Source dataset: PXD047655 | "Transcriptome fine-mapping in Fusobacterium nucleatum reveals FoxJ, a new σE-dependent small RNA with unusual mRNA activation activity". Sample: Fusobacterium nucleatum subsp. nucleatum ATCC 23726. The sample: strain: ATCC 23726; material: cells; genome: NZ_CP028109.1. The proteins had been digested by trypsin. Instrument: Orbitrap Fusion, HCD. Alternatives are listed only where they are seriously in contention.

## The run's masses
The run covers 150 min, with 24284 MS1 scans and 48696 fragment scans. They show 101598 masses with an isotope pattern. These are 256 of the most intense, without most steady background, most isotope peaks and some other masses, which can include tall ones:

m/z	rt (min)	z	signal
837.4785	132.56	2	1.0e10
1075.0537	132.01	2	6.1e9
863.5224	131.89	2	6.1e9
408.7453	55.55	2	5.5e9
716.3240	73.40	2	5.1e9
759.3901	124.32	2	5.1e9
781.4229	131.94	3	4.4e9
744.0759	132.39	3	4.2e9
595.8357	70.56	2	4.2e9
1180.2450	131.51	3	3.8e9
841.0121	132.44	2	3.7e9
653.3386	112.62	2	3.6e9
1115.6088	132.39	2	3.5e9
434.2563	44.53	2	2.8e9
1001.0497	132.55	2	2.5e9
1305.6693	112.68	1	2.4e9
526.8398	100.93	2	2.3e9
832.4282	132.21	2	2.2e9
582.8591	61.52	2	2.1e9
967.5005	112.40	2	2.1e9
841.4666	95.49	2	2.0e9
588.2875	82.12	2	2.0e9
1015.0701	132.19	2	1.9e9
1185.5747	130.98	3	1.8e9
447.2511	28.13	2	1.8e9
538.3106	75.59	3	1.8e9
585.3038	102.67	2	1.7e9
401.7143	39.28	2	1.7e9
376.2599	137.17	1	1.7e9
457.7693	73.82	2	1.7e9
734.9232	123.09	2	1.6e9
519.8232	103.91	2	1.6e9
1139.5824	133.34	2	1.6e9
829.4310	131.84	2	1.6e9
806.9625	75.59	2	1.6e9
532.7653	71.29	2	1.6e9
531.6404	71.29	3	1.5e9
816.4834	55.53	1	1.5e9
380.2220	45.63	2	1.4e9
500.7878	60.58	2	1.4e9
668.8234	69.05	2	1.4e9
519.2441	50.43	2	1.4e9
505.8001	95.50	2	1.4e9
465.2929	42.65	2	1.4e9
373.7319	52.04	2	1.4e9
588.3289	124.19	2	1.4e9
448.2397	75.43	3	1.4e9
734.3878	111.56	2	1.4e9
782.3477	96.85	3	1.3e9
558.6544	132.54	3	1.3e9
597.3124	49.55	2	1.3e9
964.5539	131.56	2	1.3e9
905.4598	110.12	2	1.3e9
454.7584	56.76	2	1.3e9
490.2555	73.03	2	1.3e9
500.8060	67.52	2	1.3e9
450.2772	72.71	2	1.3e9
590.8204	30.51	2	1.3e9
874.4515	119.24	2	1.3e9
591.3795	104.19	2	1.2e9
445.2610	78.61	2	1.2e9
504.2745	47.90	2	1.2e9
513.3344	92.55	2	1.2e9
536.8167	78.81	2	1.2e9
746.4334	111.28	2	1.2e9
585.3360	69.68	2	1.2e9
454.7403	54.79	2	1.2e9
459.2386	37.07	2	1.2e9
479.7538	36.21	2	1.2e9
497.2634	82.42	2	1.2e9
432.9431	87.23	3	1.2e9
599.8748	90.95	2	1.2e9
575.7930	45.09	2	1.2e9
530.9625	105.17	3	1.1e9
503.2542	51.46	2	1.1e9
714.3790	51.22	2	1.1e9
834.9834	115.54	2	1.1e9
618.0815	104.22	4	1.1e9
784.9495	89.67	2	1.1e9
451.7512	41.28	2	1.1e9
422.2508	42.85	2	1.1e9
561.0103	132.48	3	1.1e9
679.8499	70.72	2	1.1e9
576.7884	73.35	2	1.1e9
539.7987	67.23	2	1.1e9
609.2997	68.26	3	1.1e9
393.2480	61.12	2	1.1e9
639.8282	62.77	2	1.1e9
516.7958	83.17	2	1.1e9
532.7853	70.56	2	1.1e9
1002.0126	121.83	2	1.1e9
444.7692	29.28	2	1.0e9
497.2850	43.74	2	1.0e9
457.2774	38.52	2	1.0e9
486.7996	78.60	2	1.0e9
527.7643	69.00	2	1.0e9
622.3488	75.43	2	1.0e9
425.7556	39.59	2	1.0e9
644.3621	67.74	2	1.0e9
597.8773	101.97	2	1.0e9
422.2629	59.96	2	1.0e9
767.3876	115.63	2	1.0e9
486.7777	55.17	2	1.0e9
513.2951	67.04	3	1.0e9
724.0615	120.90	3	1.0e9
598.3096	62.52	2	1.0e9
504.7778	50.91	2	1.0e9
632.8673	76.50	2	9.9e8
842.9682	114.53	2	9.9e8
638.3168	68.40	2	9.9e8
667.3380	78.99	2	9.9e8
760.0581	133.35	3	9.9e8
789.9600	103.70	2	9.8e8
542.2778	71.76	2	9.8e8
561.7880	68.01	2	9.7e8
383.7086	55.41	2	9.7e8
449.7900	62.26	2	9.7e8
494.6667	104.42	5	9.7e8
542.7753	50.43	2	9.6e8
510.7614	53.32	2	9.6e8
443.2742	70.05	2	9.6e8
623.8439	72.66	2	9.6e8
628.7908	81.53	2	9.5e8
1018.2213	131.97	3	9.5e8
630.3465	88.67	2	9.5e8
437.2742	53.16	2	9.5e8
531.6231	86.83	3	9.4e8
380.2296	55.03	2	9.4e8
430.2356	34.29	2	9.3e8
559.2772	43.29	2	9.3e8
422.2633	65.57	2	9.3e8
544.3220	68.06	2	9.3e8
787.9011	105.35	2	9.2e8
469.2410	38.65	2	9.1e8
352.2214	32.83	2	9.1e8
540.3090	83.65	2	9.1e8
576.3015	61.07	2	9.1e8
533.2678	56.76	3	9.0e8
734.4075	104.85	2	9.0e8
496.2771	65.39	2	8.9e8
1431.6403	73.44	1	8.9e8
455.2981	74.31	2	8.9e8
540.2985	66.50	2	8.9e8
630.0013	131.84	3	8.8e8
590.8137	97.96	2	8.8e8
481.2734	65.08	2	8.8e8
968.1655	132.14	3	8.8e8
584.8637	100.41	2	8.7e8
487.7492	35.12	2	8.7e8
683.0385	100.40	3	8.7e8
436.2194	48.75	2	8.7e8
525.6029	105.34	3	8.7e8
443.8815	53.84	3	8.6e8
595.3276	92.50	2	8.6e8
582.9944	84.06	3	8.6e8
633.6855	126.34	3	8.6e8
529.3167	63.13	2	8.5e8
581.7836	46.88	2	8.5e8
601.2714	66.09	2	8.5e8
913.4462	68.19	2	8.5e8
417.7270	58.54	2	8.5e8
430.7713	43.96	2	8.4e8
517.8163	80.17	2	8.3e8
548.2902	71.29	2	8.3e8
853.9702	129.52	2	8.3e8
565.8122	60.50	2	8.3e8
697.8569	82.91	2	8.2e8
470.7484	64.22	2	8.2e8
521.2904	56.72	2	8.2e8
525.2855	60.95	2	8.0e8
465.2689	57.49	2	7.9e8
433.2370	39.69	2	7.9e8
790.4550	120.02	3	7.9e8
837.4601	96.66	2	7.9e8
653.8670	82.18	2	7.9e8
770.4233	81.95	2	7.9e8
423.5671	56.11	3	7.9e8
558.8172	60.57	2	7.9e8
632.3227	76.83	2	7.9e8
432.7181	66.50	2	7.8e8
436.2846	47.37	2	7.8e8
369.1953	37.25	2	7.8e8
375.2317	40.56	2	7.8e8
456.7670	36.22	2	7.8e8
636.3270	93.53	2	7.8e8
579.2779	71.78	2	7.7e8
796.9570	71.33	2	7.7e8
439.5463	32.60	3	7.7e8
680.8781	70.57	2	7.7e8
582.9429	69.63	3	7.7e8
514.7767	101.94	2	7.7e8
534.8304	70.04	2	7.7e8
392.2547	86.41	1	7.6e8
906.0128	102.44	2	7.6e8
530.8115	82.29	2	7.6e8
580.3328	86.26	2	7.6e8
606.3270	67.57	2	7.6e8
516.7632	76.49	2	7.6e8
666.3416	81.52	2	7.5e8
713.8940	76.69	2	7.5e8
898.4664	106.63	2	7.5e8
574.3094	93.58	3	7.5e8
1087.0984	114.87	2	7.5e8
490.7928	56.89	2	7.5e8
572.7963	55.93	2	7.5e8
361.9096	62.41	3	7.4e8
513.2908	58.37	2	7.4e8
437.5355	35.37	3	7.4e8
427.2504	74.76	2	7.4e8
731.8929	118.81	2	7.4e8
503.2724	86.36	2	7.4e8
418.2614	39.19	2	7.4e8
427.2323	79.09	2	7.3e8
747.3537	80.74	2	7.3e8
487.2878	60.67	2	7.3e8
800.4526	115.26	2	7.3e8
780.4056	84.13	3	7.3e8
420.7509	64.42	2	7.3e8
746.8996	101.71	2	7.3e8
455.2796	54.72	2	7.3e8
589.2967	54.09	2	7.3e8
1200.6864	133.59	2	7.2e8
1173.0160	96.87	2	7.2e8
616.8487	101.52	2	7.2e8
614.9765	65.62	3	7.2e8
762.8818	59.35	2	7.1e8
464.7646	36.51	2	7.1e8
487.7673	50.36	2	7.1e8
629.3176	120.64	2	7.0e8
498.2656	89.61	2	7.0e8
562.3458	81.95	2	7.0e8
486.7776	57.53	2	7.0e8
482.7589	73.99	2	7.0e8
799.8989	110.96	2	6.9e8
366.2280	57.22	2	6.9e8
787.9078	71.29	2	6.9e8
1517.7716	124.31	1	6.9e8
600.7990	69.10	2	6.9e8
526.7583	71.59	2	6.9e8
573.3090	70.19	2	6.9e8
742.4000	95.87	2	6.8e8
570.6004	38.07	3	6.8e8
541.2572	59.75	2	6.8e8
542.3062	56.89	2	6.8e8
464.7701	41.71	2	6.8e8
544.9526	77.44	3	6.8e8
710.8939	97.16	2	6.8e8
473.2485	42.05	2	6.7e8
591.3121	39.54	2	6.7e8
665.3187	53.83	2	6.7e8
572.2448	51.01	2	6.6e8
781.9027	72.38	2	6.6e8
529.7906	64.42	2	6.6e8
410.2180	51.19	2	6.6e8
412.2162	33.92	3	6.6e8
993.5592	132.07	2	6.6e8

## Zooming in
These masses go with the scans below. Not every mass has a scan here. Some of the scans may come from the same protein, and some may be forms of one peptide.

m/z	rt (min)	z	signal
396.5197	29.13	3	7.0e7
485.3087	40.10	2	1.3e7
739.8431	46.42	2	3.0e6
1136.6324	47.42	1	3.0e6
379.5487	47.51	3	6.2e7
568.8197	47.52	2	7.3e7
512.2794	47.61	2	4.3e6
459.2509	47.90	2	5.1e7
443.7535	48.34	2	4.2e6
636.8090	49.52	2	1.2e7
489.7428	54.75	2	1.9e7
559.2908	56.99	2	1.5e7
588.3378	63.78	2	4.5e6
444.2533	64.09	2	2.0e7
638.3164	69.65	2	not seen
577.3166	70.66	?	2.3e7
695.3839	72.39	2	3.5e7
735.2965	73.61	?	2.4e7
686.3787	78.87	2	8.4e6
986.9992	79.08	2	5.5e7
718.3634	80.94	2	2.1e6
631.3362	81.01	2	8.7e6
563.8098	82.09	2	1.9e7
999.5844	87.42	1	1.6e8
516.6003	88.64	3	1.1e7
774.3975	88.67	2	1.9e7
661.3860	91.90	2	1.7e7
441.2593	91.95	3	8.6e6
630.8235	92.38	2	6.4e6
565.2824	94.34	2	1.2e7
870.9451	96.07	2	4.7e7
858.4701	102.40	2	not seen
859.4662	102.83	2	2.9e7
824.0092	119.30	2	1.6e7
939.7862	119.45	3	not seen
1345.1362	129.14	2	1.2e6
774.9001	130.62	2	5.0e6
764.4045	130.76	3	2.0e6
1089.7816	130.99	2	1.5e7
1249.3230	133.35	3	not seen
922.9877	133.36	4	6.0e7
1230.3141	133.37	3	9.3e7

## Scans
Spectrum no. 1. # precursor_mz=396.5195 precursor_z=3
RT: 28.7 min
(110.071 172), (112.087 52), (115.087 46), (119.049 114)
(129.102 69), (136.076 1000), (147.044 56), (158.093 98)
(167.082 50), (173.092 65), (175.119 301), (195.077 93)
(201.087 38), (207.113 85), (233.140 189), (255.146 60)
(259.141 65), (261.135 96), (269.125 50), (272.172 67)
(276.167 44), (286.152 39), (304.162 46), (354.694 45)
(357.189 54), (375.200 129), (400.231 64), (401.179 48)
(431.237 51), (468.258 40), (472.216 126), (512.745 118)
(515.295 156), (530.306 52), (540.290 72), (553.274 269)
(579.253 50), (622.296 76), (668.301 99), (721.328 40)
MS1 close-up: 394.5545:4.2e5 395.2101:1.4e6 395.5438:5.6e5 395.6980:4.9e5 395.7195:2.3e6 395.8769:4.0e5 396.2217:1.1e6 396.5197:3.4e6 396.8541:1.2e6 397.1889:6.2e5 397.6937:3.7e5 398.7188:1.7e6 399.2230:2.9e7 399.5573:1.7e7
Assigned peaks: -
ID: no reliable match

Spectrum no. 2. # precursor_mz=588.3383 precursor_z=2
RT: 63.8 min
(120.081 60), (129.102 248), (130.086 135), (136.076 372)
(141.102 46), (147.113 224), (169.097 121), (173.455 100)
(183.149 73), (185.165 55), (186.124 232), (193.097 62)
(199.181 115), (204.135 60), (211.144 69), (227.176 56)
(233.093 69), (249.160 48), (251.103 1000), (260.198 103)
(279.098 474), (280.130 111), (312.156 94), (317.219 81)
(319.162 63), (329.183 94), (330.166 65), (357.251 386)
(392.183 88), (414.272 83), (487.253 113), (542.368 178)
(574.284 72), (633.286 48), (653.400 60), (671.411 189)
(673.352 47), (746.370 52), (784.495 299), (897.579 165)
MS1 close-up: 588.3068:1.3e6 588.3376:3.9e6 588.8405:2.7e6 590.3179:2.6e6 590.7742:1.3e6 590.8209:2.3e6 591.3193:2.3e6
Assigned peaks: {"147.113": "y1 +K", "260.198": "y2 +I", "357.251": "y3 +P", "542.368": "y4 +K(+57.02)", "671.411": "y5 +E", "784.495": "y6 +L", "897.579": "y7 +L", "279.098": "b2 +DY", "392.183": "b3 +L", "129.102": "y1-H2O", "130.086": "y1-NH3", "653.400": "y5-H2O", "487.253": "b4-H2O", "251.103": "a2", "183.149": "int PI-CO", "199.181": "int LL-CO", "211.144": "int PI", "227.176": "int LL", "136.076": "imm(Y)"}
ID: DYLLEK(+57.02)PIK
Probability: 35%
Could also be: DYLLEK(+57.02)PLK, 35%
Mass alone cannot separate the I and L versions.
Protein: 3-oxoacid CoA-transferase, A subunit (ctfA, D5RCS0), if the peptide is right

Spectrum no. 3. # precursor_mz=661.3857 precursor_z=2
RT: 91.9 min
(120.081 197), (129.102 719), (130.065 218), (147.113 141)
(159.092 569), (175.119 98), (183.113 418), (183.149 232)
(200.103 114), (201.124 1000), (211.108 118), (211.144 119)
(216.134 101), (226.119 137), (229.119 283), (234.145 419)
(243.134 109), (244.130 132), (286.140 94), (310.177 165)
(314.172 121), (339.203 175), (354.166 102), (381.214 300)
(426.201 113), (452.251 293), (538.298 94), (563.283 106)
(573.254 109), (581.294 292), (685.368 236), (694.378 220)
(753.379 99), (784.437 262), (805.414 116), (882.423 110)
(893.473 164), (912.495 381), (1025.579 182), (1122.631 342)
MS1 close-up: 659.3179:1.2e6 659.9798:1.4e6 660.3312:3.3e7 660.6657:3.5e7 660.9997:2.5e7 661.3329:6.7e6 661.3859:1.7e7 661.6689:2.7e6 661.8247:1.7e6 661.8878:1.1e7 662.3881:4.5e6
Assigned peaks: {"175.119": "y1 +R", "538.298": "y4 +SYL", "685.368": "y5 +F", "784.437": "y6 +V", "912.495": "y7 +Q", "1025.579": "y8 +L", "1122.631": "y9 +P", "183.113": "b2-NH3", "339.203": "int PLQ", "120.081": "imm(F)"}
ID: KAPLQVFSYLR
Probability: 99%
Could also be: nothing close
Protein: Anthranilate synthase component 1 (pabB, D5RFM2)
Probably co-isolated: EVVADKEEWAQIEAFSK/3 at m/z 660.33, with y1 147.113, b2 229.119, y2 234.145, y3 381.214, y4 452.251, y5 581.294, y6 694.378, y8 893.473

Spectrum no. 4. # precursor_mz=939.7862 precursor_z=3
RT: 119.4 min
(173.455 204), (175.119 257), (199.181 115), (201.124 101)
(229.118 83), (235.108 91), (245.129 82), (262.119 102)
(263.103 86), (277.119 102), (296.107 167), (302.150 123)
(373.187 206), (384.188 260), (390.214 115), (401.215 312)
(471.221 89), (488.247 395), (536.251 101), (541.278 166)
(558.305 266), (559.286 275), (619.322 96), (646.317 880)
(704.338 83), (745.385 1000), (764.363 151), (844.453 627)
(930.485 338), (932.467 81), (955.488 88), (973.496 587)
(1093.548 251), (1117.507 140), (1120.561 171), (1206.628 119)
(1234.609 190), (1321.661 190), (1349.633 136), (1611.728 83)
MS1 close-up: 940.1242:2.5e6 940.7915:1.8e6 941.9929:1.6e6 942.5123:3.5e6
Assigned peaks: {"175.119": "y1 +R", "401.215": "y3 +PE", "488.247": "y4 +S", "559.286": "y5 +A", "646.317": "y6 +S", "745.385": "y7 +V", "844.453": "y8 +V", "973.496": "y9 +E", "1120.561": "y10 +F", "1234.609": "y11 +N", "1349.633": "y12 +D", "1611.728": "y14 +DF", "390.214": "b3 +KFN", "558.305": "b5 +PA", "930.485": "b9", "1093.548": "b10 +Y", "1206.628": "b11 +L", "1321.661": "b12 +D", "384.188": "y3-NH3", "471.221": "y4-NH3", "955.488": "y9-H2O", "373.187": "b3-NH3", "541.278": "b5-NH3", "201.124": "int LD-CO", "229.118": "int LD", "235.108": "int AY", "245.129": "int PF", "262.119": "int FN", "263.103": "int DF", "277.119": "int FE", "302.150": "int PFG", "536.251": "int PFGAY"}
ID: KFNPAPFGAYLDFDNFEVVSASPER
Probability: 99%
Could also be: nothing close
Protein: Anthranilate synthase component 1 (pabB, D5RFM2)

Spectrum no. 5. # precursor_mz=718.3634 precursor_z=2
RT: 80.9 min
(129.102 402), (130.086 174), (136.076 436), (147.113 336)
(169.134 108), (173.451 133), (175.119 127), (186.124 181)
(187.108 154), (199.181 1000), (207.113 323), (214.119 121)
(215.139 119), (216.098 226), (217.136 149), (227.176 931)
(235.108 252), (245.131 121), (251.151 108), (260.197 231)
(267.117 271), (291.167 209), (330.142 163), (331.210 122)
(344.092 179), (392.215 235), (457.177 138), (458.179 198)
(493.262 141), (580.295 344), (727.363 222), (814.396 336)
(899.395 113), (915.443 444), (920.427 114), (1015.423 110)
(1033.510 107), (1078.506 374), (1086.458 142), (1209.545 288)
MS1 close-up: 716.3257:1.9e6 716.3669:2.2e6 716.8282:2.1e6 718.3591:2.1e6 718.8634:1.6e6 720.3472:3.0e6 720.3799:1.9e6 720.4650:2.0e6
Assigned peaks: {"147.113": "y1 +K", "291.167": "y3 +SG", "392.215": "y4 +T", "493.262": "y5 +T", "580.295": "y6 +S", "727.363": "y7 +F", "814.396": "y8 +S", "915.443": "y9 +T", "1078.506": "y10 +Y", "1209.545": "y11 +M", "227.176": "b2 +IL", "129.102": "y1-H2O", "130.086": "y1-NH3", "186.124": "y2-H2O", "187.108": "y2-NH3", "199.181": "a2", "207.113": "int SF-CO", "217.136": "int LM-CO", "235.108": "int SF", "245.131": "int LM", "136.076": "imm(Y)"}
ID: ILMYTSFSTTSGK
Probability: 99%
Could also be: nothing close
Protein: Periplasmic binding protein (hmuT, D5RA77)

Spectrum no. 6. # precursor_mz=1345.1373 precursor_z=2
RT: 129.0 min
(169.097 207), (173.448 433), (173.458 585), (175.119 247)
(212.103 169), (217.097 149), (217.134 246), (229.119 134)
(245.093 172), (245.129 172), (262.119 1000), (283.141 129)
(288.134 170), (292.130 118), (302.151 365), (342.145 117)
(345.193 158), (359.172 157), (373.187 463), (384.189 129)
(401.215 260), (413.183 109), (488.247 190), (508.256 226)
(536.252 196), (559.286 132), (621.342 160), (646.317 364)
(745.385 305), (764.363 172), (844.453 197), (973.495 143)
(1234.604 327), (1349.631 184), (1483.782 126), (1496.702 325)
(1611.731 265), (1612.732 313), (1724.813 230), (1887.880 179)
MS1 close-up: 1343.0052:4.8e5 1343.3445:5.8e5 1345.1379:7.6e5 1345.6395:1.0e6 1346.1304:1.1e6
Relative to scan 4, the neutral mass is about 128.08 Da lighter. Shared peaks include scan 4's y5, y6, y7, y8, y9, y11, y12 and y14.
Assigned peaks: {"175.119": "y1 +R", "401.215": "y3 +PE", "488.247": "y4 +S", "559.286": "y5 +A", "646.317": "y6 +S", "745.385": "y7 +V", "844.453": "y8 +V", "973.495": "y9 +E", "1234.604": "y11 +NF", "1349.631": "y12 +D", "1496.702": "y13 +F", "1611.731": "y14 +D", "1724.813": "y15 +L", "1887.880": "y16 +Y", "262.119": "b2 +FN", "359.172": "b3 +P", "384.189": "y3-NH3", "245.093": "b2-NH3", "342.145": "b3-NH3", "413.183": "b4-NH3", "169.097": "int PA", "212.103": "int NP", "217.134": "int PF-CO", "229.119": "int LD", "245.129": "int PF", "283.141": "int NPA", "292.130": "int GAY", "302.151": "int PFG", "373.187": "int APFG", "536.252": "int PFGAY", "1612.732": "y14 iso1"}
ID: FNPAPFGAYLDFDNFEVVSASPER
Probability: 99%
Could also be: nothing close
Protein: Anthranilate synthase component 1 (pabB, D5RFM2)

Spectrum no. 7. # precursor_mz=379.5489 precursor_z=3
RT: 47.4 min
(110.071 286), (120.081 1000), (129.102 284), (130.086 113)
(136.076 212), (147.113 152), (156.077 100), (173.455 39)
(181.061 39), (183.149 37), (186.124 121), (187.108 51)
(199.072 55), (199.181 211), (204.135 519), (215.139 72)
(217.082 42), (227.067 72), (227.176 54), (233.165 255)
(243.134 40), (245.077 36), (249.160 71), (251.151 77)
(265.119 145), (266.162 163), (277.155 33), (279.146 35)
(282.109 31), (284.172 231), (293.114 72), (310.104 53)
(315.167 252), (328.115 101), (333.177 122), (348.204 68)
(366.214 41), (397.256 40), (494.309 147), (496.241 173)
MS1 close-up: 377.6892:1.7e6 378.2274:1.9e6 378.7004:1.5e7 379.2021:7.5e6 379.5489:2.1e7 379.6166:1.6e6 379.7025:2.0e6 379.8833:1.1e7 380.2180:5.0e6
Assigned peaks: {"147.113": "y1 +K", "284.172": "y2 +H", "397.256": "y3 +L", "494.309": "y4 +P", "227.176": "b2 +LI", "129.102": "y1-H2O", "130.086": "y1-NH3", "266.162": "y2-H2O", "199.181": "a2", "348.204": "int PLH", "110.071": "imm(H)"}
ID: LIEDTAPLHK
Probability: 99%
Could also be: nothing close
Protein: Phosphate/phosphite/phosphonate ABC transporter, periplasmic binding protein (phnD, D5RCG2)

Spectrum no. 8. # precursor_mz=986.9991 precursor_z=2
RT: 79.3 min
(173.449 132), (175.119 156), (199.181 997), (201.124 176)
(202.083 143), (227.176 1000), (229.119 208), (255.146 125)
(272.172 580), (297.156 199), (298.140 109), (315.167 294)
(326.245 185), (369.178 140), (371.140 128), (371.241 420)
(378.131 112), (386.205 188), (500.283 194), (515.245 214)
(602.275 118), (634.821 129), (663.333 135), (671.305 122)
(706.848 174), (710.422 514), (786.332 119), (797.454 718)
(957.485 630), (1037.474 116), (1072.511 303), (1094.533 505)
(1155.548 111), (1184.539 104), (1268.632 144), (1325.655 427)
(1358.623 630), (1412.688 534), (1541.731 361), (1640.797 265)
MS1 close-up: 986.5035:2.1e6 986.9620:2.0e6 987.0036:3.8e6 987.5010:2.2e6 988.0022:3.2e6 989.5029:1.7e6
Assigned peaks: -
ID: no confident match

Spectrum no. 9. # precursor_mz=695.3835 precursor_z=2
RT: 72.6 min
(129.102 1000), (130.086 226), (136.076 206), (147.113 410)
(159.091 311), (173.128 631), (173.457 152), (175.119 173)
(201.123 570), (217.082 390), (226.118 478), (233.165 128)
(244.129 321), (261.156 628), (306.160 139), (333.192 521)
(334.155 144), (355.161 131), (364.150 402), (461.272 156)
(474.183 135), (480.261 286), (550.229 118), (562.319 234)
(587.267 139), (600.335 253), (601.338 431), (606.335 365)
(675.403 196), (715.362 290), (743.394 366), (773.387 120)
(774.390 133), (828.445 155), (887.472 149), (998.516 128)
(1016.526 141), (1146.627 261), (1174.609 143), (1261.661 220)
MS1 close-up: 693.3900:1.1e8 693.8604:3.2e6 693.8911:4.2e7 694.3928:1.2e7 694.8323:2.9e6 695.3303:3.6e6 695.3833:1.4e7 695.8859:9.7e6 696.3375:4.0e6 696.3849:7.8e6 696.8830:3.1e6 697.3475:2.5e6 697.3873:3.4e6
Assigned peaks: {"147.113": "y1 +K", "261.156": "y2 +N", "461.272": "y4 +SI", "562.319": "y5 +T", "675.403": "y6 +L", "1146.627": "y11", "1261.661": "y12 +N(+0.98)", "244.129": "b2 +KN(+0.98)", "715.362": "b7", "828.445": "b8 +L", "1016.526": "b10 +TS", "129.102": "y1-H2O", "130.086": "y1-NH3", "226.118": "b2-H2O", "998.516": "b10-H2O"}
ID: KN(+0.98)GTEALLTSINK
Probability: 95%
Could also be: nothing close
Protein: Phosphate/phosphite/phosphonate ABC transporter, periplasmic binding protein (phnD, D5RCG2)

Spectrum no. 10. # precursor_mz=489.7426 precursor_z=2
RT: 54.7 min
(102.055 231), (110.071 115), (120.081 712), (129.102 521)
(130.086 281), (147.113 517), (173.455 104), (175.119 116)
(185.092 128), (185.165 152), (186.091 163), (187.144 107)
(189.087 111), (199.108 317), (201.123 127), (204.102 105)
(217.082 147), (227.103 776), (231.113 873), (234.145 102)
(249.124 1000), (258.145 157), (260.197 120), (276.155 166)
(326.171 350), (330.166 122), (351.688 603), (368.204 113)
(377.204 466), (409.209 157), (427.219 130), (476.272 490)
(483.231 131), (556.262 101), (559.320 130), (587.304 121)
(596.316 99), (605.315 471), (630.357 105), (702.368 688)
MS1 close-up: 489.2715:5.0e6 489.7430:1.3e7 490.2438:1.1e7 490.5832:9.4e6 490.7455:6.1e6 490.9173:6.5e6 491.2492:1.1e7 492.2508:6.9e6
Assigned peaks: {"147.113": "y1 +K", "276.155": "y2 +E", "377.204": "y3 +T", "476.272": "y4 +V", "605.315": "y5 +E", "702.368": "y6 +P", "351.688": "y6^2", "129.102": "y1-H2O", "130.086": "y1-NH3", "258.145": "y2-H2O", "587.304": "y5-H2O", "102.055": "a1", "249.124": "a2", "199.108": "int PE-CO", "201.123": "int VT", "227.103": "int PE", "326.171": "int PEV", "330.166": "int EVT", "427.219": "int PEVT", "556.262": "int PEVTE", "120.081": "imm(F)"}
ID: EFPEVTEK
Probability: 99%
Could also be: nothing close
Protein: Phosphate/phosphite/phosphonate ABC transporter, periplasmic binding protein (phnD, D5RCG2)

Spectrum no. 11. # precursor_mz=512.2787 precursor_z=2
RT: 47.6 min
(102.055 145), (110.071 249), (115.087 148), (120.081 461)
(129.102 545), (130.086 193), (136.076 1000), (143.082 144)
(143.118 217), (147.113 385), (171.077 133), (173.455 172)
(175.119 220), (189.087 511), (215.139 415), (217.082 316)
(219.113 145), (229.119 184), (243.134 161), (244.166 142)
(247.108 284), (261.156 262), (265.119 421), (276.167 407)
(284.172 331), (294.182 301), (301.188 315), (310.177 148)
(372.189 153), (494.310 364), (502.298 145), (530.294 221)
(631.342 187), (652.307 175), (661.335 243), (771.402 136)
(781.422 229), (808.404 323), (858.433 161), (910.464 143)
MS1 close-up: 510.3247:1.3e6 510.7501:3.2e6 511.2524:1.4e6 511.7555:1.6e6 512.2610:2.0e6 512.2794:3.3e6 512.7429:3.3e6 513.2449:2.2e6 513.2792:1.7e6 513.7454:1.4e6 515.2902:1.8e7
Against scan 7, this peptide measures about 113.08 Da lighter. The peaks in common include that scan's y1, y2 and y4.
Assigned peaks: {"147.113": "y1 +K", "284.172": "y2 +H", "494.310": "y4 +PL", "781.422": "y7 +DTA", "910.464": "y8 +E", "243.134": "b2 +IE", "129.102": "y1-H2O", "130.086": "y1-NH3", "215.139": "a2", "102.055": "imm(E)", "110.071": "imm(H)"}
ID: IEDTAPLHK
Probability: 99%
Could also be: nothing close
Protein: Phosphate/phosphite/phosphonate ABC transporter, periplasmic binding protein (phnD, D5RCG2)

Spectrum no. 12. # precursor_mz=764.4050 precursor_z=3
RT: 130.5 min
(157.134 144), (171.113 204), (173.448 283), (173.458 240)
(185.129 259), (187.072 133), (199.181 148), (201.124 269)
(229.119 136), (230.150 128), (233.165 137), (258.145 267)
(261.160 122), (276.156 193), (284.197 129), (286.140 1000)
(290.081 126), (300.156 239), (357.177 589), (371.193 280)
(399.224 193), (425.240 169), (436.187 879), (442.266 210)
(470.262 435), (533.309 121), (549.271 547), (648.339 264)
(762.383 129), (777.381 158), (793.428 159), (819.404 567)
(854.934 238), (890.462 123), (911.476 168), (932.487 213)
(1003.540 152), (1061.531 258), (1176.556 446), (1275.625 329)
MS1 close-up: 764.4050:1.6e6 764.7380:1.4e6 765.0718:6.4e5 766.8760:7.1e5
Assigned peaks: {"276.156": "y2 +EK", "436.187": "y3 +C(+57.02)", "549.271": "y4 +I", "648.339": "y5 +V", "762.383": "y6 +N", "819.404": "y7 +G", "932.487": "y8 +L", "1061.531": "y9 +E", "1176.556": "y10 +D", "1275.625": "y11 +V", "854.934": "y15^2", "911.476": "y16^2 +I", "1003.540": "y18^2 +AL", "187.072": "b2 +AD", "286.140": "b3 +V", "357.177": "b4 +A", "470.262": "b5 +L", "258.145": "a3", "442.266": "a5", "157.134": "int AL-CO", "171.113": "int VA", "185.129": "int AL", "230.150": "int TK", "233.165": "int IF-CO", "261.160": "int IF", "284.197": "int VAL", "290.081": "int C(+57.02)E", "300.156": "int ELG", "399.224": "int DVAL"}
ID: ADVALIFGTKVDELGNVIC(+57.02)EK
Probability: 99%
Could also be: nothing close
Protein: 3-oxoacid CoA-transferase, A subunit (ctfA, D5RCS0)

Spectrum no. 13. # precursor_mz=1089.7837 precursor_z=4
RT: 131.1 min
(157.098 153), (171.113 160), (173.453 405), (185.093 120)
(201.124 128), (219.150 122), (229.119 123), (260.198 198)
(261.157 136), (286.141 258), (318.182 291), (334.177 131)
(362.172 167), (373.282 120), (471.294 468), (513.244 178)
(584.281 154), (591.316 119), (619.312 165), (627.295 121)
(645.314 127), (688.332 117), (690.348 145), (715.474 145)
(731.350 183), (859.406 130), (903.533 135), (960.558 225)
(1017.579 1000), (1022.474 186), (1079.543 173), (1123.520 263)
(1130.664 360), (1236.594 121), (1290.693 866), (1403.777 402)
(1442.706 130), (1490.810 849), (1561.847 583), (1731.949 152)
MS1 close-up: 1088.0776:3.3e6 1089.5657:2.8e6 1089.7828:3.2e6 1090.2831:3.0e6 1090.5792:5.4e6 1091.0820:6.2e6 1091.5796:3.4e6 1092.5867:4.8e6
Assigned peaks: {"513.244": "y5", "584.281": "y6 +A", "731.350": "y7 +F", "859.406": "y8 +Q", "1022.474": "y9 +Y", "1123.520": "y10 +T", "1236.594": "y11 +I", "1442.706": "y26^2", "171.113": "b2 +VA", "318.182": "b3 +F"}
ID: VAFVDPSSTSGYIFPAVILM(+15.99)DHGINVEQDITYQFAGGHDK at M+1
Probability: 70%
Could also be: VAFVDPSSTSGYIFPAVILM(+15.99)DHGINIDQDITYQFAGGHDK at M+1, 20%
The evidence is split between these peptides.
Protein: Phosphate/phosphite/phosphonate ABC transporter, periplasmic binding protein (phnD, D5RCG2), if the peptide is right

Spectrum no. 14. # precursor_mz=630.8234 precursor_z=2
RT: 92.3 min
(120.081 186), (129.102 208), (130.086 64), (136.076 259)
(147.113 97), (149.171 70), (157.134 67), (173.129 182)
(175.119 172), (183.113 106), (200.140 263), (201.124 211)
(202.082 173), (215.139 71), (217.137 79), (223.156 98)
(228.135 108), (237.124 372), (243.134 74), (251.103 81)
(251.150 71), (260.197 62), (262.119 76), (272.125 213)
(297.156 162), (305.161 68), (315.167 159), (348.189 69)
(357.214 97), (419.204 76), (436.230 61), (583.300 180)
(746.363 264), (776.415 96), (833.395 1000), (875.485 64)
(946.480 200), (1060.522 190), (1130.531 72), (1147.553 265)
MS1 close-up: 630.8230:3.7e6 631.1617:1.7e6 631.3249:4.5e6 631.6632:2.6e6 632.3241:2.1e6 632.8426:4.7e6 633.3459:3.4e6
Assigned peaks: {"175.119": "y1 +R", "436.230": "y3 +NF", "583.300": "y4 +F", "746.363": "y5 +Y", "833.395": "y6 +S", "946.480": "y7 +I", "1060.522": "y8 +N", "1147.553": "y9 +S", "201.124": "b2 +IS", "315.167": "b3 +N", "305.161": "y2-NH3", "419.204": "y3-NH3", "1130.531": "y9-NH3", "183.113": "b2-H2O", "297.156": "b3-H2O", "173.129": "a2", "200.140": "int NI-CO", "202.082": "int SN", "228.135": "int NI", "251.103": "int SY", "262.119": "int FN", "120.081": "imm(F)", "136.076": "imm(Y)"}
ID: ISNISYFNFR
Probability: 99%
Could also be: nothing close
Protein: DNA replication and repair protein RecF (recF, D5RE76)

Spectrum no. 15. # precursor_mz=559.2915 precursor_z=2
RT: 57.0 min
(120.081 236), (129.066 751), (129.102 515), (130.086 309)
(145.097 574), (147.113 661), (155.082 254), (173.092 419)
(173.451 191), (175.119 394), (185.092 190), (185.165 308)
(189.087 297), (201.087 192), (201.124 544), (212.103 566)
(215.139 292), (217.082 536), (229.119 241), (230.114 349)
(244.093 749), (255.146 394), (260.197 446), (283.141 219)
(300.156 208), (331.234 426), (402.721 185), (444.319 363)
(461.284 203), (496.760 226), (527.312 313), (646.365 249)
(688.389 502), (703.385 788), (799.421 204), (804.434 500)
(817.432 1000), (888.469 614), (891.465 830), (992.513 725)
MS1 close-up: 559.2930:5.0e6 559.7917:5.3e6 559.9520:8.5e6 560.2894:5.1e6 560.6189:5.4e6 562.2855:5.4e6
Assigned peaks: {"147.113": "y1 +K", "260.197": "y2 +L", "331.234": "y3 +A", "444.319": "y4 +L", "688.389": "y6 +ED", "817.432": "y7 +E", "888.469": "y8 +A", "129.066": "b2 +GA", "230.114": "b3 +T", "129.102": "y1-H2O", "130.086": "y1-NH3", "799.421": "y7-H2O", "212.103": "b3-H2O", "283.141": "b4-H2O", "300.156": "int DLA"}
ID: GATAEEDLALK
Probability: 99%
Could also be: nothing close
Protein: Anthranilate synthase component 1 (pabB, D5RFM2)
Probably co-isolated: GADLSELTSTGGQSAKR/3 at m/z 559.95, with y1 175.119, b3 244.093, y4 461.284, y6 646.365, y7 703.385, y8 804.434, y9 891.465, y10 992.513

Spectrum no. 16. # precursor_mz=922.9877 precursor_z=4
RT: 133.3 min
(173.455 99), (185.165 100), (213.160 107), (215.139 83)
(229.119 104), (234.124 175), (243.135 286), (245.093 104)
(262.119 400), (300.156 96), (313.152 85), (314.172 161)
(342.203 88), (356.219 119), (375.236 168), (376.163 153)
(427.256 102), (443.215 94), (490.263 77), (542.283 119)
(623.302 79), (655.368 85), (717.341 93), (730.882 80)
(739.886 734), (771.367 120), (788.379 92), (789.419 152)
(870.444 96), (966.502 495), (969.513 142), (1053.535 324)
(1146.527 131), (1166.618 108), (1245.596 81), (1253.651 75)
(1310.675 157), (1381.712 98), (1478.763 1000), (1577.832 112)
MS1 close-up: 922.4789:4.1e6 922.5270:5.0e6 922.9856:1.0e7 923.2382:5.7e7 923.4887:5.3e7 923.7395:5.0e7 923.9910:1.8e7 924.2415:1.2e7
Assigned peaks: {"375.236": "y3 +ISR", "490.263": "y4 +D", "966.502": "y8", "1053.535": "y9 +S", "1166.618": "y10 +L", "1253.651": "y11 +S", "1310.675": "y12 +G", "1381.712": "y13 +A", "1478.763": "y14 +P", "739.886": "y14^2", "1577.832": "y15 +V", "789.419": "y15^2", "262.119": "b2 +NF", "376.163": "b3 +N", "717.341": "b6 +PLM", "788.379": "b7 +A", "1146.527": "b11", "1245.596": "b12 +V", "730.882": "y14-H2O^2", "245.093": "b2-NH3", "234.124": "a2", "185.165": "int VI-CO", "213.160": "int VI", "215.139": "int LE-CO", "229.119": "int VE", "243.135": "int LE", "300.156": "int VEA", "313.152": "int PAGS", "314.172": "int DVV", "342.203": "int IVE", "356.219": "int LEI", "427.256": "int DVVI", "443.215": "int EALE"}
ID: NFNPLMATAADVVIVEALEIVPAGSLSPEHLDISR
Probability: 85%
Could also be: nothing close
Protein: 3-oxoacid CoA-transferase, A subunit (ctfA, D5RCS0)

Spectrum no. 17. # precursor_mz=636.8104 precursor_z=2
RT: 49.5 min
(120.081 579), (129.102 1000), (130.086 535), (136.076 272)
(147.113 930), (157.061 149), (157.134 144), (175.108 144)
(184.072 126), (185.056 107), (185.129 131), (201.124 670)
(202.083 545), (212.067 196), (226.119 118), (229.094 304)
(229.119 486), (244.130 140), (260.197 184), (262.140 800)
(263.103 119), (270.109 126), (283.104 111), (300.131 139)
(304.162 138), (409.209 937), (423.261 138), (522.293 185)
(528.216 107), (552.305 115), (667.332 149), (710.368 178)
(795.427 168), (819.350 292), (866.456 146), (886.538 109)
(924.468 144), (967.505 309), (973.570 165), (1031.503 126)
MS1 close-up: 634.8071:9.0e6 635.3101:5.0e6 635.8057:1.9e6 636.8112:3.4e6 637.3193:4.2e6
Assigned peaks: {"147.113": "y1 +K", "260.197": "y2 +L", "423.261": "y3 +Y", "552.305": "y4 +E", "667.332": "y5 +D", "795.427": "y6 +K", "924.468": "y7 +E", "202.083": "b2 +SN", "129.102": "y1-H2O", "130.086": "y1-NH3", "184.072": "b2-H2O", "185.056": "b2-NH3", "120.081": "imm(F)", "136.076": "imm(Y)"}
ID: SNFEKDEYLK
Probability: 99%
Could also be: nothing close
Protein: Anthranilate synthase component 1 (pabB, D5RFM2)

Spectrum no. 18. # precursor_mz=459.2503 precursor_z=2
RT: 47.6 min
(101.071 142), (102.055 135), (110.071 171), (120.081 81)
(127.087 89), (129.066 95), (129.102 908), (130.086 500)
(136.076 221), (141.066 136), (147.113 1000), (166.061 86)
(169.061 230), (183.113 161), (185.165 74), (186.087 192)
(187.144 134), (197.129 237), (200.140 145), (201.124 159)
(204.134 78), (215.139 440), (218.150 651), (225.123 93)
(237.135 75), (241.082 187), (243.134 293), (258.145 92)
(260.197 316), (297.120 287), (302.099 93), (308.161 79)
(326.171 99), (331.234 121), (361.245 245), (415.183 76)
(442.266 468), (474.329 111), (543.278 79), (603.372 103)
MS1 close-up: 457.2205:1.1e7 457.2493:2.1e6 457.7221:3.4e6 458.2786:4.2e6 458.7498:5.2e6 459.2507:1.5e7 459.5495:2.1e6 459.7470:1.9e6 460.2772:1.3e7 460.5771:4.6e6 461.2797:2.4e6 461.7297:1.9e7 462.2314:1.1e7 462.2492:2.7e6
Assigned peaks: {"147.113": "y1 +K", "260.197": "y2 +L", "361.245": "y3 +T", "474.329": "y4 +L", "603.372": "y5 +E", "129.102": "y1-H2O", "130.086": "y1-NH3", "169.061": "b2-H2O", "297.120": "b3-H2O", "102.055": "a1", "101.071": "imm(Q)"}
ID: EGQELTLK
Probability: 99%
Could also be: nothing close
Protein: Phosphate/phosphite/phosphonate ABC transporter, periplasmic binding protein (phnD, D5RCG2)

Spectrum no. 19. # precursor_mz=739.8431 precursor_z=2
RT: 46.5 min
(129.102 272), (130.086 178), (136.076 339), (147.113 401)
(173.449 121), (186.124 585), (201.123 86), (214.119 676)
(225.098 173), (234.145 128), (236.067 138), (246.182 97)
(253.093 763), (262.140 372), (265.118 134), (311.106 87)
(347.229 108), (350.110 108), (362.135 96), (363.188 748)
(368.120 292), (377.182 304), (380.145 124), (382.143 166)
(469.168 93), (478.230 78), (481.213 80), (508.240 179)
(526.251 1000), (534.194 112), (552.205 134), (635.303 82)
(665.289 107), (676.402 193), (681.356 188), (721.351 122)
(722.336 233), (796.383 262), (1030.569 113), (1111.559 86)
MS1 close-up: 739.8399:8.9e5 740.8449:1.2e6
Assigned peaks: -
ID: unidentified

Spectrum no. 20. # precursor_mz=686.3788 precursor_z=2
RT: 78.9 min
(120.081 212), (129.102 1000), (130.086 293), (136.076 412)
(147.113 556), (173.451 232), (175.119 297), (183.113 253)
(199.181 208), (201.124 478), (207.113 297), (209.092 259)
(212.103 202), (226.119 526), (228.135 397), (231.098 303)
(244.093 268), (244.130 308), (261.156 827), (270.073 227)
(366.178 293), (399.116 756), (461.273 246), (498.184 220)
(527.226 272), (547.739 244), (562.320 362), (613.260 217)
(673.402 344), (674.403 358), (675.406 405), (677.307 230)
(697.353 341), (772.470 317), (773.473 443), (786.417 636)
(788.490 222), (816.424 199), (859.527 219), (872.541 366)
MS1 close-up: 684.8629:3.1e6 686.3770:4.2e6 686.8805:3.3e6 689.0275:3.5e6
Against scan 9, this peptide measures about 18.01 Da lighter. Shared peaks include scan 9's y1, y2, y4, y5 and y6. Shifted by that mass: scan 9's b2 to 226.119, b7 to 697.353.
Assigned peaks: {"147.113": "y1 +K", "261.156": "y2 +N", "461.273": "y4 +SI", "562.320": "y5 +T", "675.406": "y6 +L", "788.490": "y7 +L", "859.527": "y8 +A", "226.119": "b2 +KN(-17.03)", "697.353": "b7", "129.102": "y1-H2O", "130.086": "y1-NH3", "244.130": "y2-NH3", "209.092": "b2-NH3", "366.178": "b4-H2O"}
ID: KN(-17.03)GTEALLTSINK
Probability: 70%
Could also be: nothing close
Protein: Phosphate/phosphite/phosphonate ABC transporter, periplasmic binding protein (phnD, D5RCG2), if the peptide is right

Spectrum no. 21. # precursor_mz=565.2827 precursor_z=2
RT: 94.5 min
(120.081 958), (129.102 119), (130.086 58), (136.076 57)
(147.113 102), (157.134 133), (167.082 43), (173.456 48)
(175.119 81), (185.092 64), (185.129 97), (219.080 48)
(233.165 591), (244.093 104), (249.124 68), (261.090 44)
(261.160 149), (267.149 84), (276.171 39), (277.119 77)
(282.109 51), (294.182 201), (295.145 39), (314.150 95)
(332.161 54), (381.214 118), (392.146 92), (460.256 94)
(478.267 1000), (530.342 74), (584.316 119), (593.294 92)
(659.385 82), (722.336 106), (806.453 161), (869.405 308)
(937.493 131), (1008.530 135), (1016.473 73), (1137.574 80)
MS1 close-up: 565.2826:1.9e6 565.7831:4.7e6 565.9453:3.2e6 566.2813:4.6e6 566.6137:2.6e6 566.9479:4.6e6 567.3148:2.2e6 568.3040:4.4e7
Assigned peaks: {"147.113": "y1 +K", "294.182": "y2 +F", "381.214": "y3 +S", "478.267": "y4 +P", "593.294": "y5 +D", "722.336": "y6 +E", "869.405": "y7 +F", "1016.473": "y8 +F", "261.160": "b2 +LF", "129.102": "y1-H2O", "130.086": "y1-NH3", "276.171": "y2-H2O", "460.256": "y4-H2O", "233.165": "a2", "167.082": "int PS-H2O", "185.092": "int PS", "249.124": "int FE-CO", "267.149": "int FF-CO", "277.119": "int FE", "295.145": "int FF", "314.150": "int PSF-H2O", "332.161": "int PSF", "392.146": "int FED", "120.081": "imm(F)"}
ID: LFFEDPSFK
Probability: 99%
Could also be: nothing close
Protein: Periplasmic binding protein (hmuT, D5RA77)

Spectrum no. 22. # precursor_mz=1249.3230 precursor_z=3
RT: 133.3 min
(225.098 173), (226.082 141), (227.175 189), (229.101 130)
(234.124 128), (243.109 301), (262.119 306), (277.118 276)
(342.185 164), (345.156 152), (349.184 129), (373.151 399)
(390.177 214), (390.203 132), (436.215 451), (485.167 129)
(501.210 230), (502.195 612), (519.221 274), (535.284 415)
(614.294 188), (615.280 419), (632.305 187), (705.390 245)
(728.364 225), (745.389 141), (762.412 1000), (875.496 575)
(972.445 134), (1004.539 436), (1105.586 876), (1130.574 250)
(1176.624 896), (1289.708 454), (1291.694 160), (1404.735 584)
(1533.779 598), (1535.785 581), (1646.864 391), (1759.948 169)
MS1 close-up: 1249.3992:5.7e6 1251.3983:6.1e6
Assigned peaks: -
ID: none found

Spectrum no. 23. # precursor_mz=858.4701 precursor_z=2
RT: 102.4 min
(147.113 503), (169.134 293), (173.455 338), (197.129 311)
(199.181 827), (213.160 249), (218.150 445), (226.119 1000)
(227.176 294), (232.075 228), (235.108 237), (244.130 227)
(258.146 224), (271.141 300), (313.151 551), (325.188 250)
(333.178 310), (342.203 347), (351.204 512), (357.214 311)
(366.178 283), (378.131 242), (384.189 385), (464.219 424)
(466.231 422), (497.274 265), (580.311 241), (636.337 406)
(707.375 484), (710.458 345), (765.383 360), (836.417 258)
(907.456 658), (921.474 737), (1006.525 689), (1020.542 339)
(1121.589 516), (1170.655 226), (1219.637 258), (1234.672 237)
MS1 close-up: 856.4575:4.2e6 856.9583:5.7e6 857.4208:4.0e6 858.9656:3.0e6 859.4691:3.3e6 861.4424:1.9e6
Assigned peaks: {"147.113": "y1 +K", "351.204": "y3 +GF", "466.231": "y4 +D", "636.337": "y6 +GI", "707.375": "y7 +A", "836.417": "y8 +E", "907.456": "y9 +A", "1006.525": "y10 +V", "1219.637": "y12 +NV", "227.176": "b2 +LI", "199.181": "a2", "271.141": "int NGV"}
ID: LINGVNVVAEAGIDGFK
Probability: 99%
Could also be: nothing close
Protein: Periplasmic binding protein (hmuT, D5RA77)

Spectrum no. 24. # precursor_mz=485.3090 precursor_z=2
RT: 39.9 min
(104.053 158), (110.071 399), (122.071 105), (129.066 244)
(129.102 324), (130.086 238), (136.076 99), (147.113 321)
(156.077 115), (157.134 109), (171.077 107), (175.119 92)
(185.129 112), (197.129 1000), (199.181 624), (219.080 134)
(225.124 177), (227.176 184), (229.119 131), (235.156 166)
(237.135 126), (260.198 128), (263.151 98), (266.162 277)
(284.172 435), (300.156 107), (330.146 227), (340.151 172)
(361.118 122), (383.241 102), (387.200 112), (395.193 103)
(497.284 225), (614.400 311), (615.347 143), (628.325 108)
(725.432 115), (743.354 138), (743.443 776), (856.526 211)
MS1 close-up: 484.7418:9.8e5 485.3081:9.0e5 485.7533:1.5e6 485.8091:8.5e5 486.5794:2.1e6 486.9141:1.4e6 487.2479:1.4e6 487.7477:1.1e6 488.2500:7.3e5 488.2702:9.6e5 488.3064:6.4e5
Assigned peaks: {"147.113": "y1 +K", "260.198": "y2 +I", "614.400": "y5 +TRP", "743.443": "y6 +E", "856.526": "y7 +I", "227.176": "b2 +LI", "129.102": "y1-H2O", "130.086": "y1-NH3", "725.432": "y6-H2O", "199.181": "a2", "387.200": "int ETR"}
ID: LIETRPIK
Probability: 99%
Could also be: nothing close
Protein: Anthranilate synthase component 1 (pabB, D5RFM2)

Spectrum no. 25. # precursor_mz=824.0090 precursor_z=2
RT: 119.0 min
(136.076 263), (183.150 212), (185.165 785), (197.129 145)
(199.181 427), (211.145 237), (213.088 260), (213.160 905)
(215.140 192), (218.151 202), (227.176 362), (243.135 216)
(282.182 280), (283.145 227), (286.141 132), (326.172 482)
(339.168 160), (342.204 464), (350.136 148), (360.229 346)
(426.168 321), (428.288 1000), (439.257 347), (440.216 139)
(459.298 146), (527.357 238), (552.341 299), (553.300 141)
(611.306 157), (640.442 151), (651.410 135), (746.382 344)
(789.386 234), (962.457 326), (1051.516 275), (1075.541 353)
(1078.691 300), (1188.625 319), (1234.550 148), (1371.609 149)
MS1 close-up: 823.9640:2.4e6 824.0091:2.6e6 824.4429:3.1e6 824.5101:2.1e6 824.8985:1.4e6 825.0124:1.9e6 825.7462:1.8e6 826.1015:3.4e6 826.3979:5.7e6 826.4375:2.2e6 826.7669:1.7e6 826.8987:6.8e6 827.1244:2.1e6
Assigned peaks: {"218.151": "y2 +AK", "428.288": "y4 +PI", "527.357": "y5 +V", "640.442": "y6 +I", "1078.691": "y10", "213.160": "b2 +VI", "342.204": "b3 +E", "185.165": "a2", "282.182": "int PIA", "326.172": "int PDI", "439.257": "int PDII", "440.216": "int LNPD", "552.341": "int PDIII", "651.410": "int PDIIIV"}
ID: VIELNPDIIIVPIAK
Probability: 99%
Could also be: nothing close
Protein: Periplasmic binding protein (hmuT, D5RA77)

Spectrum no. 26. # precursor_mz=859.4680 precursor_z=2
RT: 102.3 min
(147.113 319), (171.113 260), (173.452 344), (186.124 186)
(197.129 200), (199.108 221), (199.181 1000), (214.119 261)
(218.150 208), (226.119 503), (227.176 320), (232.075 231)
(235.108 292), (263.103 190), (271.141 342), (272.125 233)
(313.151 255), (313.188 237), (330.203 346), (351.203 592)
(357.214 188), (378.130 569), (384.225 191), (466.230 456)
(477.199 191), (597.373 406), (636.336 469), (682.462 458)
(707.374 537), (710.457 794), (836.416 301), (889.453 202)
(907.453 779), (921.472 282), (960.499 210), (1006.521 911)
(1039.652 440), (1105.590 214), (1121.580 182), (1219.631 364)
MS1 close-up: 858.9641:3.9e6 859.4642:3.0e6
Assigned peaks: {"147.113": "y1 +K", "351.203": "y3 +GF", "466.230": "y4 +D", "636.336": "y6 +GI", "707.374": "y7 +A", "836.416": "y8 +E", "907.453": "y9 +A", "1006.521": "y10 +V", "1105.590": "y11 +V", "1219.631": "y12 +N", "227.176": "b2 +LI", "1121.580": "b12-NH3", "199.181": "a2", "171.113": "int VA", "186.124": "int VN-CO", "214.119": "int VN", "271.141": "int GVN", "272.125": "int N(+0.98)GV", "313.188": "int VNV", "384.225": "int NVVA"}
ID: LIN(+0.98)GVNVVAEAGIDGFK at M+1
Probability: 85%
Could also be: LINGVNVVAEAGIDGFK at M+2, 5%
The extra dalton could be deamidation or an isotope peak.
Protein: Periplasmic binding protein (hmuT, D5RA77)

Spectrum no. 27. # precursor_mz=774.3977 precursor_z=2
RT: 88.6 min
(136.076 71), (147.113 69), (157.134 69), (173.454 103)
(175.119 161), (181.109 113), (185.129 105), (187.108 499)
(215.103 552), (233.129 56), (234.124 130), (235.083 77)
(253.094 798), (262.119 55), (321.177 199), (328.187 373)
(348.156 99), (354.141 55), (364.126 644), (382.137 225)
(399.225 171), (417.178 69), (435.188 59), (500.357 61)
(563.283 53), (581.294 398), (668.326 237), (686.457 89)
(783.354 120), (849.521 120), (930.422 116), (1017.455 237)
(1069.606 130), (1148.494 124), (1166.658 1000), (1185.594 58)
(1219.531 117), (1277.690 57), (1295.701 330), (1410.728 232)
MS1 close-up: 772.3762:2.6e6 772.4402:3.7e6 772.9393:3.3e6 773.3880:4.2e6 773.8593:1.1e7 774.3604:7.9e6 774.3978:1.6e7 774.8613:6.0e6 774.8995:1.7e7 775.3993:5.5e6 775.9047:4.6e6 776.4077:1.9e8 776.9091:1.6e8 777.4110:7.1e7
Assigned peaks: {"175.119": "y1 +R", "500.357": "y4 +LLV", "686.457": "y6 +SV", "849.521": "y7 +Y", "1069.606": "y9 +GY", "1166.658": "y10 +P", "1295.701": "y11 +E", "1410.728": "y12 +D", "253.094": "b2 +HD", "382.137": "b3 +E", "1277.690": "y11-H2O", "235.083": "b2-H2O", "364.126": "b3-H2O", "354.141": "a3", "187.108": "int SV", "136.076": "imm(Y)"}
ID: HDEPGYYSVLLVR
Probability: 99%
Could also be: nothing close
Protein: Phosphate/phosphite/phosphonate ABC transporter, periplasmic binding protein (phnD, D5RCG2)
Probably co-isolated: DVIAMSFDSPYSSK/2 at m/z 773.86, with y1 147.113, b2 215.103, y3 321.177, b3 328.187, b4 399.225, y5 581.294, y6 668.326, y7 783.354, y8 930.422, y9 1017.455, y10 1148.494, y11 1219.531

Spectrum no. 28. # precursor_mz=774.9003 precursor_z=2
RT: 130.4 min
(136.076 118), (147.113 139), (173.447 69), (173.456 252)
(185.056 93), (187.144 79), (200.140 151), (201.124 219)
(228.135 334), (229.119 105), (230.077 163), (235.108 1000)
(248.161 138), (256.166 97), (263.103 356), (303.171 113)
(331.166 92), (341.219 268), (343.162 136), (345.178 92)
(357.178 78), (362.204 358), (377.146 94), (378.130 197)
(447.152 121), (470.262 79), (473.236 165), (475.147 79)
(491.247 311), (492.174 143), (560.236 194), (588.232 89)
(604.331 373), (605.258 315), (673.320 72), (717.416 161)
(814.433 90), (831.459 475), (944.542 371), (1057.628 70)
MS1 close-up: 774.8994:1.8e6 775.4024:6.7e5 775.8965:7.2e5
Assigned peaks: {"147.113": "y1 +K", "248.161": "y2 +T", "362.204": "y3 +N", "491.247": "y4 +E", "604.331": "y5 +L", "717.416": "y6 +I", "831.459": "y7 +N", "944.542": "y8 +I", "1057.628": "y9 +L", "263.103": "b2 +DF", "378.130": "b3 +D", "492.174": "b4 +N", "605.258": "b5 +L", "345.178": "y3-NH3", "473.236": "y4-H2O", "814.433": "y7-NH3", "475.147": "b4-NH3", "588.232": "b5-NH3", "235.108": "a2", "200.140": "int NL-CO", "228.135": "int NL", "230.077": "int DN", "341.219": "int NLI", "343.162": "int DNL", "357.178": "int LEN", "377.146": "int FDN", "470.262": "int NILE"}
ID: DFDNLINILENTK
Probability: 99%
Could also be: nothing close
Protein: Anthranilate synthase component 1 (pabB, D5RFM2)

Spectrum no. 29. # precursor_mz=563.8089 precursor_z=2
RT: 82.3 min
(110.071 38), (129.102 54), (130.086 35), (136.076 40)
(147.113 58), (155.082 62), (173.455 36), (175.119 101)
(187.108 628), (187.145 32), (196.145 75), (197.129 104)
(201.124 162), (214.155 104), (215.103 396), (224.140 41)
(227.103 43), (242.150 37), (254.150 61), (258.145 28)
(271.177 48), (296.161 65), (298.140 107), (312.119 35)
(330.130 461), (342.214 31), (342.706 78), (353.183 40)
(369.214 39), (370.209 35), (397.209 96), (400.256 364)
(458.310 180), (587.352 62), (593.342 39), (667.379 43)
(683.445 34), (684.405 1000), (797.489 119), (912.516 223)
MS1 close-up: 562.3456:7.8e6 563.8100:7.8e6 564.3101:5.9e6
Assigned peaks: {"175.119": "y1 +R", "458.310": "y4 +AVI", "587.352": "y5 +E", "684.405": "y6 +P", "342.706": "y6^2", "797.489": "y7 +I", "912.516": "y8 +D", "215.103": "b2 +DV", "330.130": "b3 +D", "271.177": "y2-NH3", "667.379": "y6-NH3", "312.119": "b3-H2O", "187.108": "a2", "227.103": "int PE", "298.140": "int PEA", "397.209": "int PEAV"}
ID: DVDIPEAVIR
Probability: 99%
Could also be: nothing close
Protein: Anthranilate synthase component 1 (pabB, D5RFM2)

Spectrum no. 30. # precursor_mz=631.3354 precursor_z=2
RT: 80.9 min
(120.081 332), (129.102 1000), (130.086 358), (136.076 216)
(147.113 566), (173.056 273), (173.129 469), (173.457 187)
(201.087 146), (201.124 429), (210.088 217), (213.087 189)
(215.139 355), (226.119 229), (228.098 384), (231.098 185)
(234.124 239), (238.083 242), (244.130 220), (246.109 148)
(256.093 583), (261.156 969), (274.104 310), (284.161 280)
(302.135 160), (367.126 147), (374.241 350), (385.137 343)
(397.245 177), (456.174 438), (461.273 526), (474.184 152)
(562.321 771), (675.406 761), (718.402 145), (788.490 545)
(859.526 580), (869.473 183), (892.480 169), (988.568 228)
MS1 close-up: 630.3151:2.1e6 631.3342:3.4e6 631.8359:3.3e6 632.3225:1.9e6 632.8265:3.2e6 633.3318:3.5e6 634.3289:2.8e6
Relative to scan 9, this peptide measures about 128.10 Da lighter. Recurring here: that scan's y1, y2, y4, y5 and y6.
Assigned peaks: {"147.113": "y1 +K", "261.156": "y2 +N", "374.241": "y3 +I", "461.273": "y4 +S", "562.321": "y5 +T", "675.406": "y6 +L", "788.490": "y7 +L", "859.526": "y8 +A", "988.568": "y9 +E", "173.056": "b2 +N(+0.98)G", "274.104": "b3 +T", "474.184": "b5 +EA", "129.102": "y1-H2O", "130.086": "y1-NH3", "244.130": "y2-NH3", "256.093": "b3-H2O", "385.137": "b4-H2O", "456.174": "b5-H2O", "246.109": "a3", "173.129": "int SI-CO", "201.087": "int EA", "201.124": "int SI", "213.087": "int TE-H2O", "215.139": "int LT", "231.098": "int TE", "302.135": "int TEA"}
ID: N(+0.98)GTEALLTSINK
Probability: 99%
Could also be: nothing close
Protein: Phosphate/phosphite/phosphonate ABC transporter, periplasmic binding protein (phnD, D5RCG2)

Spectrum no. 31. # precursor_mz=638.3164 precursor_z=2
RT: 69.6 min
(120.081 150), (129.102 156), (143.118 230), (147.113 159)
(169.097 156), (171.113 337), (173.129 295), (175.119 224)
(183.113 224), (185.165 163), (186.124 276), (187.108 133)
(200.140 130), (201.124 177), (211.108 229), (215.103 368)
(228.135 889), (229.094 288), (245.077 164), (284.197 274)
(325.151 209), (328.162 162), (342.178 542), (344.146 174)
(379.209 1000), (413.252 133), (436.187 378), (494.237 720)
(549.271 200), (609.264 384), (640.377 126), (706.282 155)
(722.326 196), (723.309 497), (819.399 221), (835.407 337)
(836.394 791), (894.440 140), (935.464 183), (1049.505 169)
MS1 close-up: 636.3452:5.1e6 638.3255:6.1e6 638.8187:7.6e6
Compared with scan 12, this peptide measures about 1015.57 Da lighter. Recurring here: scan 12's y3, y4 and y7.
Assigned peaks: {"147.113": "y1 +K", "436.187": "y3 +C(+57.02)E", "549.271": "y4 +I", "819.399": "y7 +GNV", "215.103": "b2 +VD", "344.146": "b3 +E", "129.102": "y1-H2O", "187.108": "a2"}
ID: VDELGNVIC(+57.02)EK
Probability: 90%
Could also be: nothing close
Protein: 3-oxoacid CoA-transferase, A subunit (ctfA, D5RCS0)
Probably co-isolated: LNNVLNNDFGR/2 at m/z 638.32, with y1 175.119, b2 228.135, b3 342.178, y3 379.209, y4 494.237, y6 722.326, y7 835.407

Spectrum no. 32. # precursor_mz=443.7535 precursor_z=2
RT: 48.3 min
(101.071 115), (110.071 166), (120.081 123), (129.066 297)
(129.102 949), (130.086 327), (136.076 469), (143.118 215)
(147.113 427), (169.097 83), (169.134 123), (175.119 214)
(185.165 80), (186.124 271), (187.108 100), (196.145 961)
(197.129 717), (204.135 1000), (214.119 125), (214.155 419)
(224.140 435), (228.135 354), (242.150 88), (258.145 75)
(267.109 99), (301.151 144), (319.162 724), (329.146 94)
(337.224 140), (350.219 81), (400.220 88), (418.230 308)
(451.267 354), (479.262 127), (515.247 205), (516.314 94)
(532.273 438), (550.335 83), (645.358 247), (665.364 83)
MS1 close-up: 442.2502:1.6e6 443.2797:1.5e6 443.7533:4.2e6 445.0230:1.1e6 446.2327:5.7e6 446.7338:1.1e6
Assigned peaks: {"147.113": "y1 +K", "204.135": "y2 +G", "319.162": "y3 +D", "418.230": "y4 +V", "532.273": "y5 +N", "645.358": "y6 +I", "242.150": "b2 +QI", "129.102": "y1-H2O", "130.086": "y1-NH3", "186.124": "y2-H2O", "187.108": "y2-NH3", "301.151": "y3-H2O", "400.220": "y4-H2O", "515.247": "y5-NH3", "224.140": "b2-H2O", "337.224": "b3-H2O", "451.267": "b4-H2O", "550.335": "b5-H2O", "665.364": "b6-H2O", "101.071": "a1", "214.155": "a2", "214.119": "int NV", "228.135": "int IN", "329.146": "int NVD"}
ID: QIINVDGK
Probability: 99%
Could also be: nothing close
Protein: 3-oxoacid CoA-transferase, A subunit (ctfA, D5RCS0)

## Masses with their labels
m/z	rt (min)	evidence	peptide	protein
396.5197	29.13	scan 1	unlabelled	-
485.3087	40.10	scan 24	LIETRPIK	pabB
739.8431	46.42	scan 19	unlabelled	-
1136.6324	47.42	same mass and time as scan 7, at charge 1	LIEDTAPLHK	phnD
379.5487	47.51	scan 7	LIEDTAPLHK	phnD
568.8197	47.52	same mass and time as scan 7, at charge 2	LIEDTAPLHK	phnD
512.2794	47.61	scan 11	IEDTAPLHK	phnD
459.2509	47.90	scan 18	EGQELTLK	phnD
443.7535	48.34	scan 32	QIINVDGK	ctfA
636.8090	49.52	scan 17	SNFEKDEYLK	pabB
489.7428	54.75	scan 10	EFPEVTEK	phnD
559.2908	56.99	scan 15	GATAEEDLALK	pabB
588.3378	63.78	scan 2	DYLLEK(+57.02)PIK (only a guess)	ctfA, if the peptide is right
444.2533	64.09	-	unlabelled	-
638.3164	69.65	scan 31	VDELGNVIC(+57.02)EK	ctfA
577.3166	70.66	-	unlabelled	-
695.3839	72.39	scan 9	KN(+0.98)GTEALLTSINK	phnD
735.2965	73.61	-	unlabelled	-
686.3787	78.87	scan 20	KN(-17.03)GTEALLTSINK (uncertain)	phnD, if the peptide is right
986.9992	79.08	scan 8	unlabelled	-
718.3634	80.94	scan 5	ILMYTSFSTTSGK	hmuT
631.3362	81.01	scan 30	N(+0.98)GTEALLTSINK	phnD
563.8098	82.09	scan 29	DVDIPEAVIR	pabB
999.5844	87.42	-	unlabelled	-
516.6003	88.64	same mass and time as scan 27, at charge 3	HDEPGYYSVLLVR	phnD
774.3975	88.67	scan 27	HDEPGYYSVLLVR	phnD
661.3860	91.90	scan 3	KAPLQVFSYLR	pabB
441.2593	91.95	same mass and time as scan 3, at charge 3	KAPLQVFSYLR	pabB
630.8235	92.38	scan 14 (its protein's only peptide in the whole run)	ISNISYFNFR	recF (rests on one peptide)
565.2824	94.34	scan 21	LFFEDPSFK	hmuT
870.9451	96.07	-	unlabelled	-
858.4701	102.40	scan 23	LINGVNVVAEAGIDGFK	hmuT
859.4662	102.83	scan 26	LIN(+0.98)GVNVVAEAGIDGFK at M+1	hmuT
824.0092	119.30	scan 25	VIELNPDIIIVPIAK	hmuT
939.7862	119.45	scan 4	KFNPAPFGAYLDFDNFEVVSASPER	pabB
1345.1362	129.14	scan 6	FNPAPFGAYLDFDNFEVVSASPER	pabB
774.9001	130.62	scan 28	DFDNLINILENTK	pabB
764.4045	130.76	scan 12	ADVALIFGTKVDELGNVIC(+57.02)EK	ctfA
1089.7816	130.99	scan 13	VAFVDPSSTSGYIFPAVILM(+15.99)DHGINVEQDITYQFAGGHDK at M+1 (uncertain)	phnD, if the peptide is right
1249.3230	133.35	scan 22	unlabelled	-
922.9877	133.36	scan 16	NFNPLMATAADVVIVEALEIVPAGSLSPEHLDISR	ctfA
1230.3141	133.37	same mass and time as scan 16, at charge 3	NFNPLMATAADVVIVEALEIVPAGSLSPEHLDISR	ctfA

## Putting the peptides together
- Scans 3, 4, 6, 15, 17, 24, 28 and 29: 8 peptides of Anthranilate synthase component 1 (pabB, D5RFM2). These scans cover residues 122-131, 155-167, 184-193, 222-257, 265-272 and 278-288 of its 450 residues.
- Scans 5, 21, 23, 25 and 26: 4 peptides of Periplasmic binding protein (hmuT, D5RA77). These scans cover residues 175-187, 197-213, 220-234 and 245-253 of its 294 residues.
- Scans 7, 9, 10, 11, 18, 27 and 30: 7 peptides of Phosphate/phosphite/phosphonate ABC transporter, periplasmic binding protein (phnD, D5RCG2). These scans cover residues 42-51, 97-122, 203-210 and 251-258 of its 291 residues. Scans 13 and 20 may belong here too.
- Scans 12, 16, 31 and 32: 4 peptides of 3-oxoacid CoA-transferase, A subunit (ctfA, D5RCS0). These scans cover residues 132-139, 149-169 and 173-207 of its 217 residues. Scan 2 may belong here too.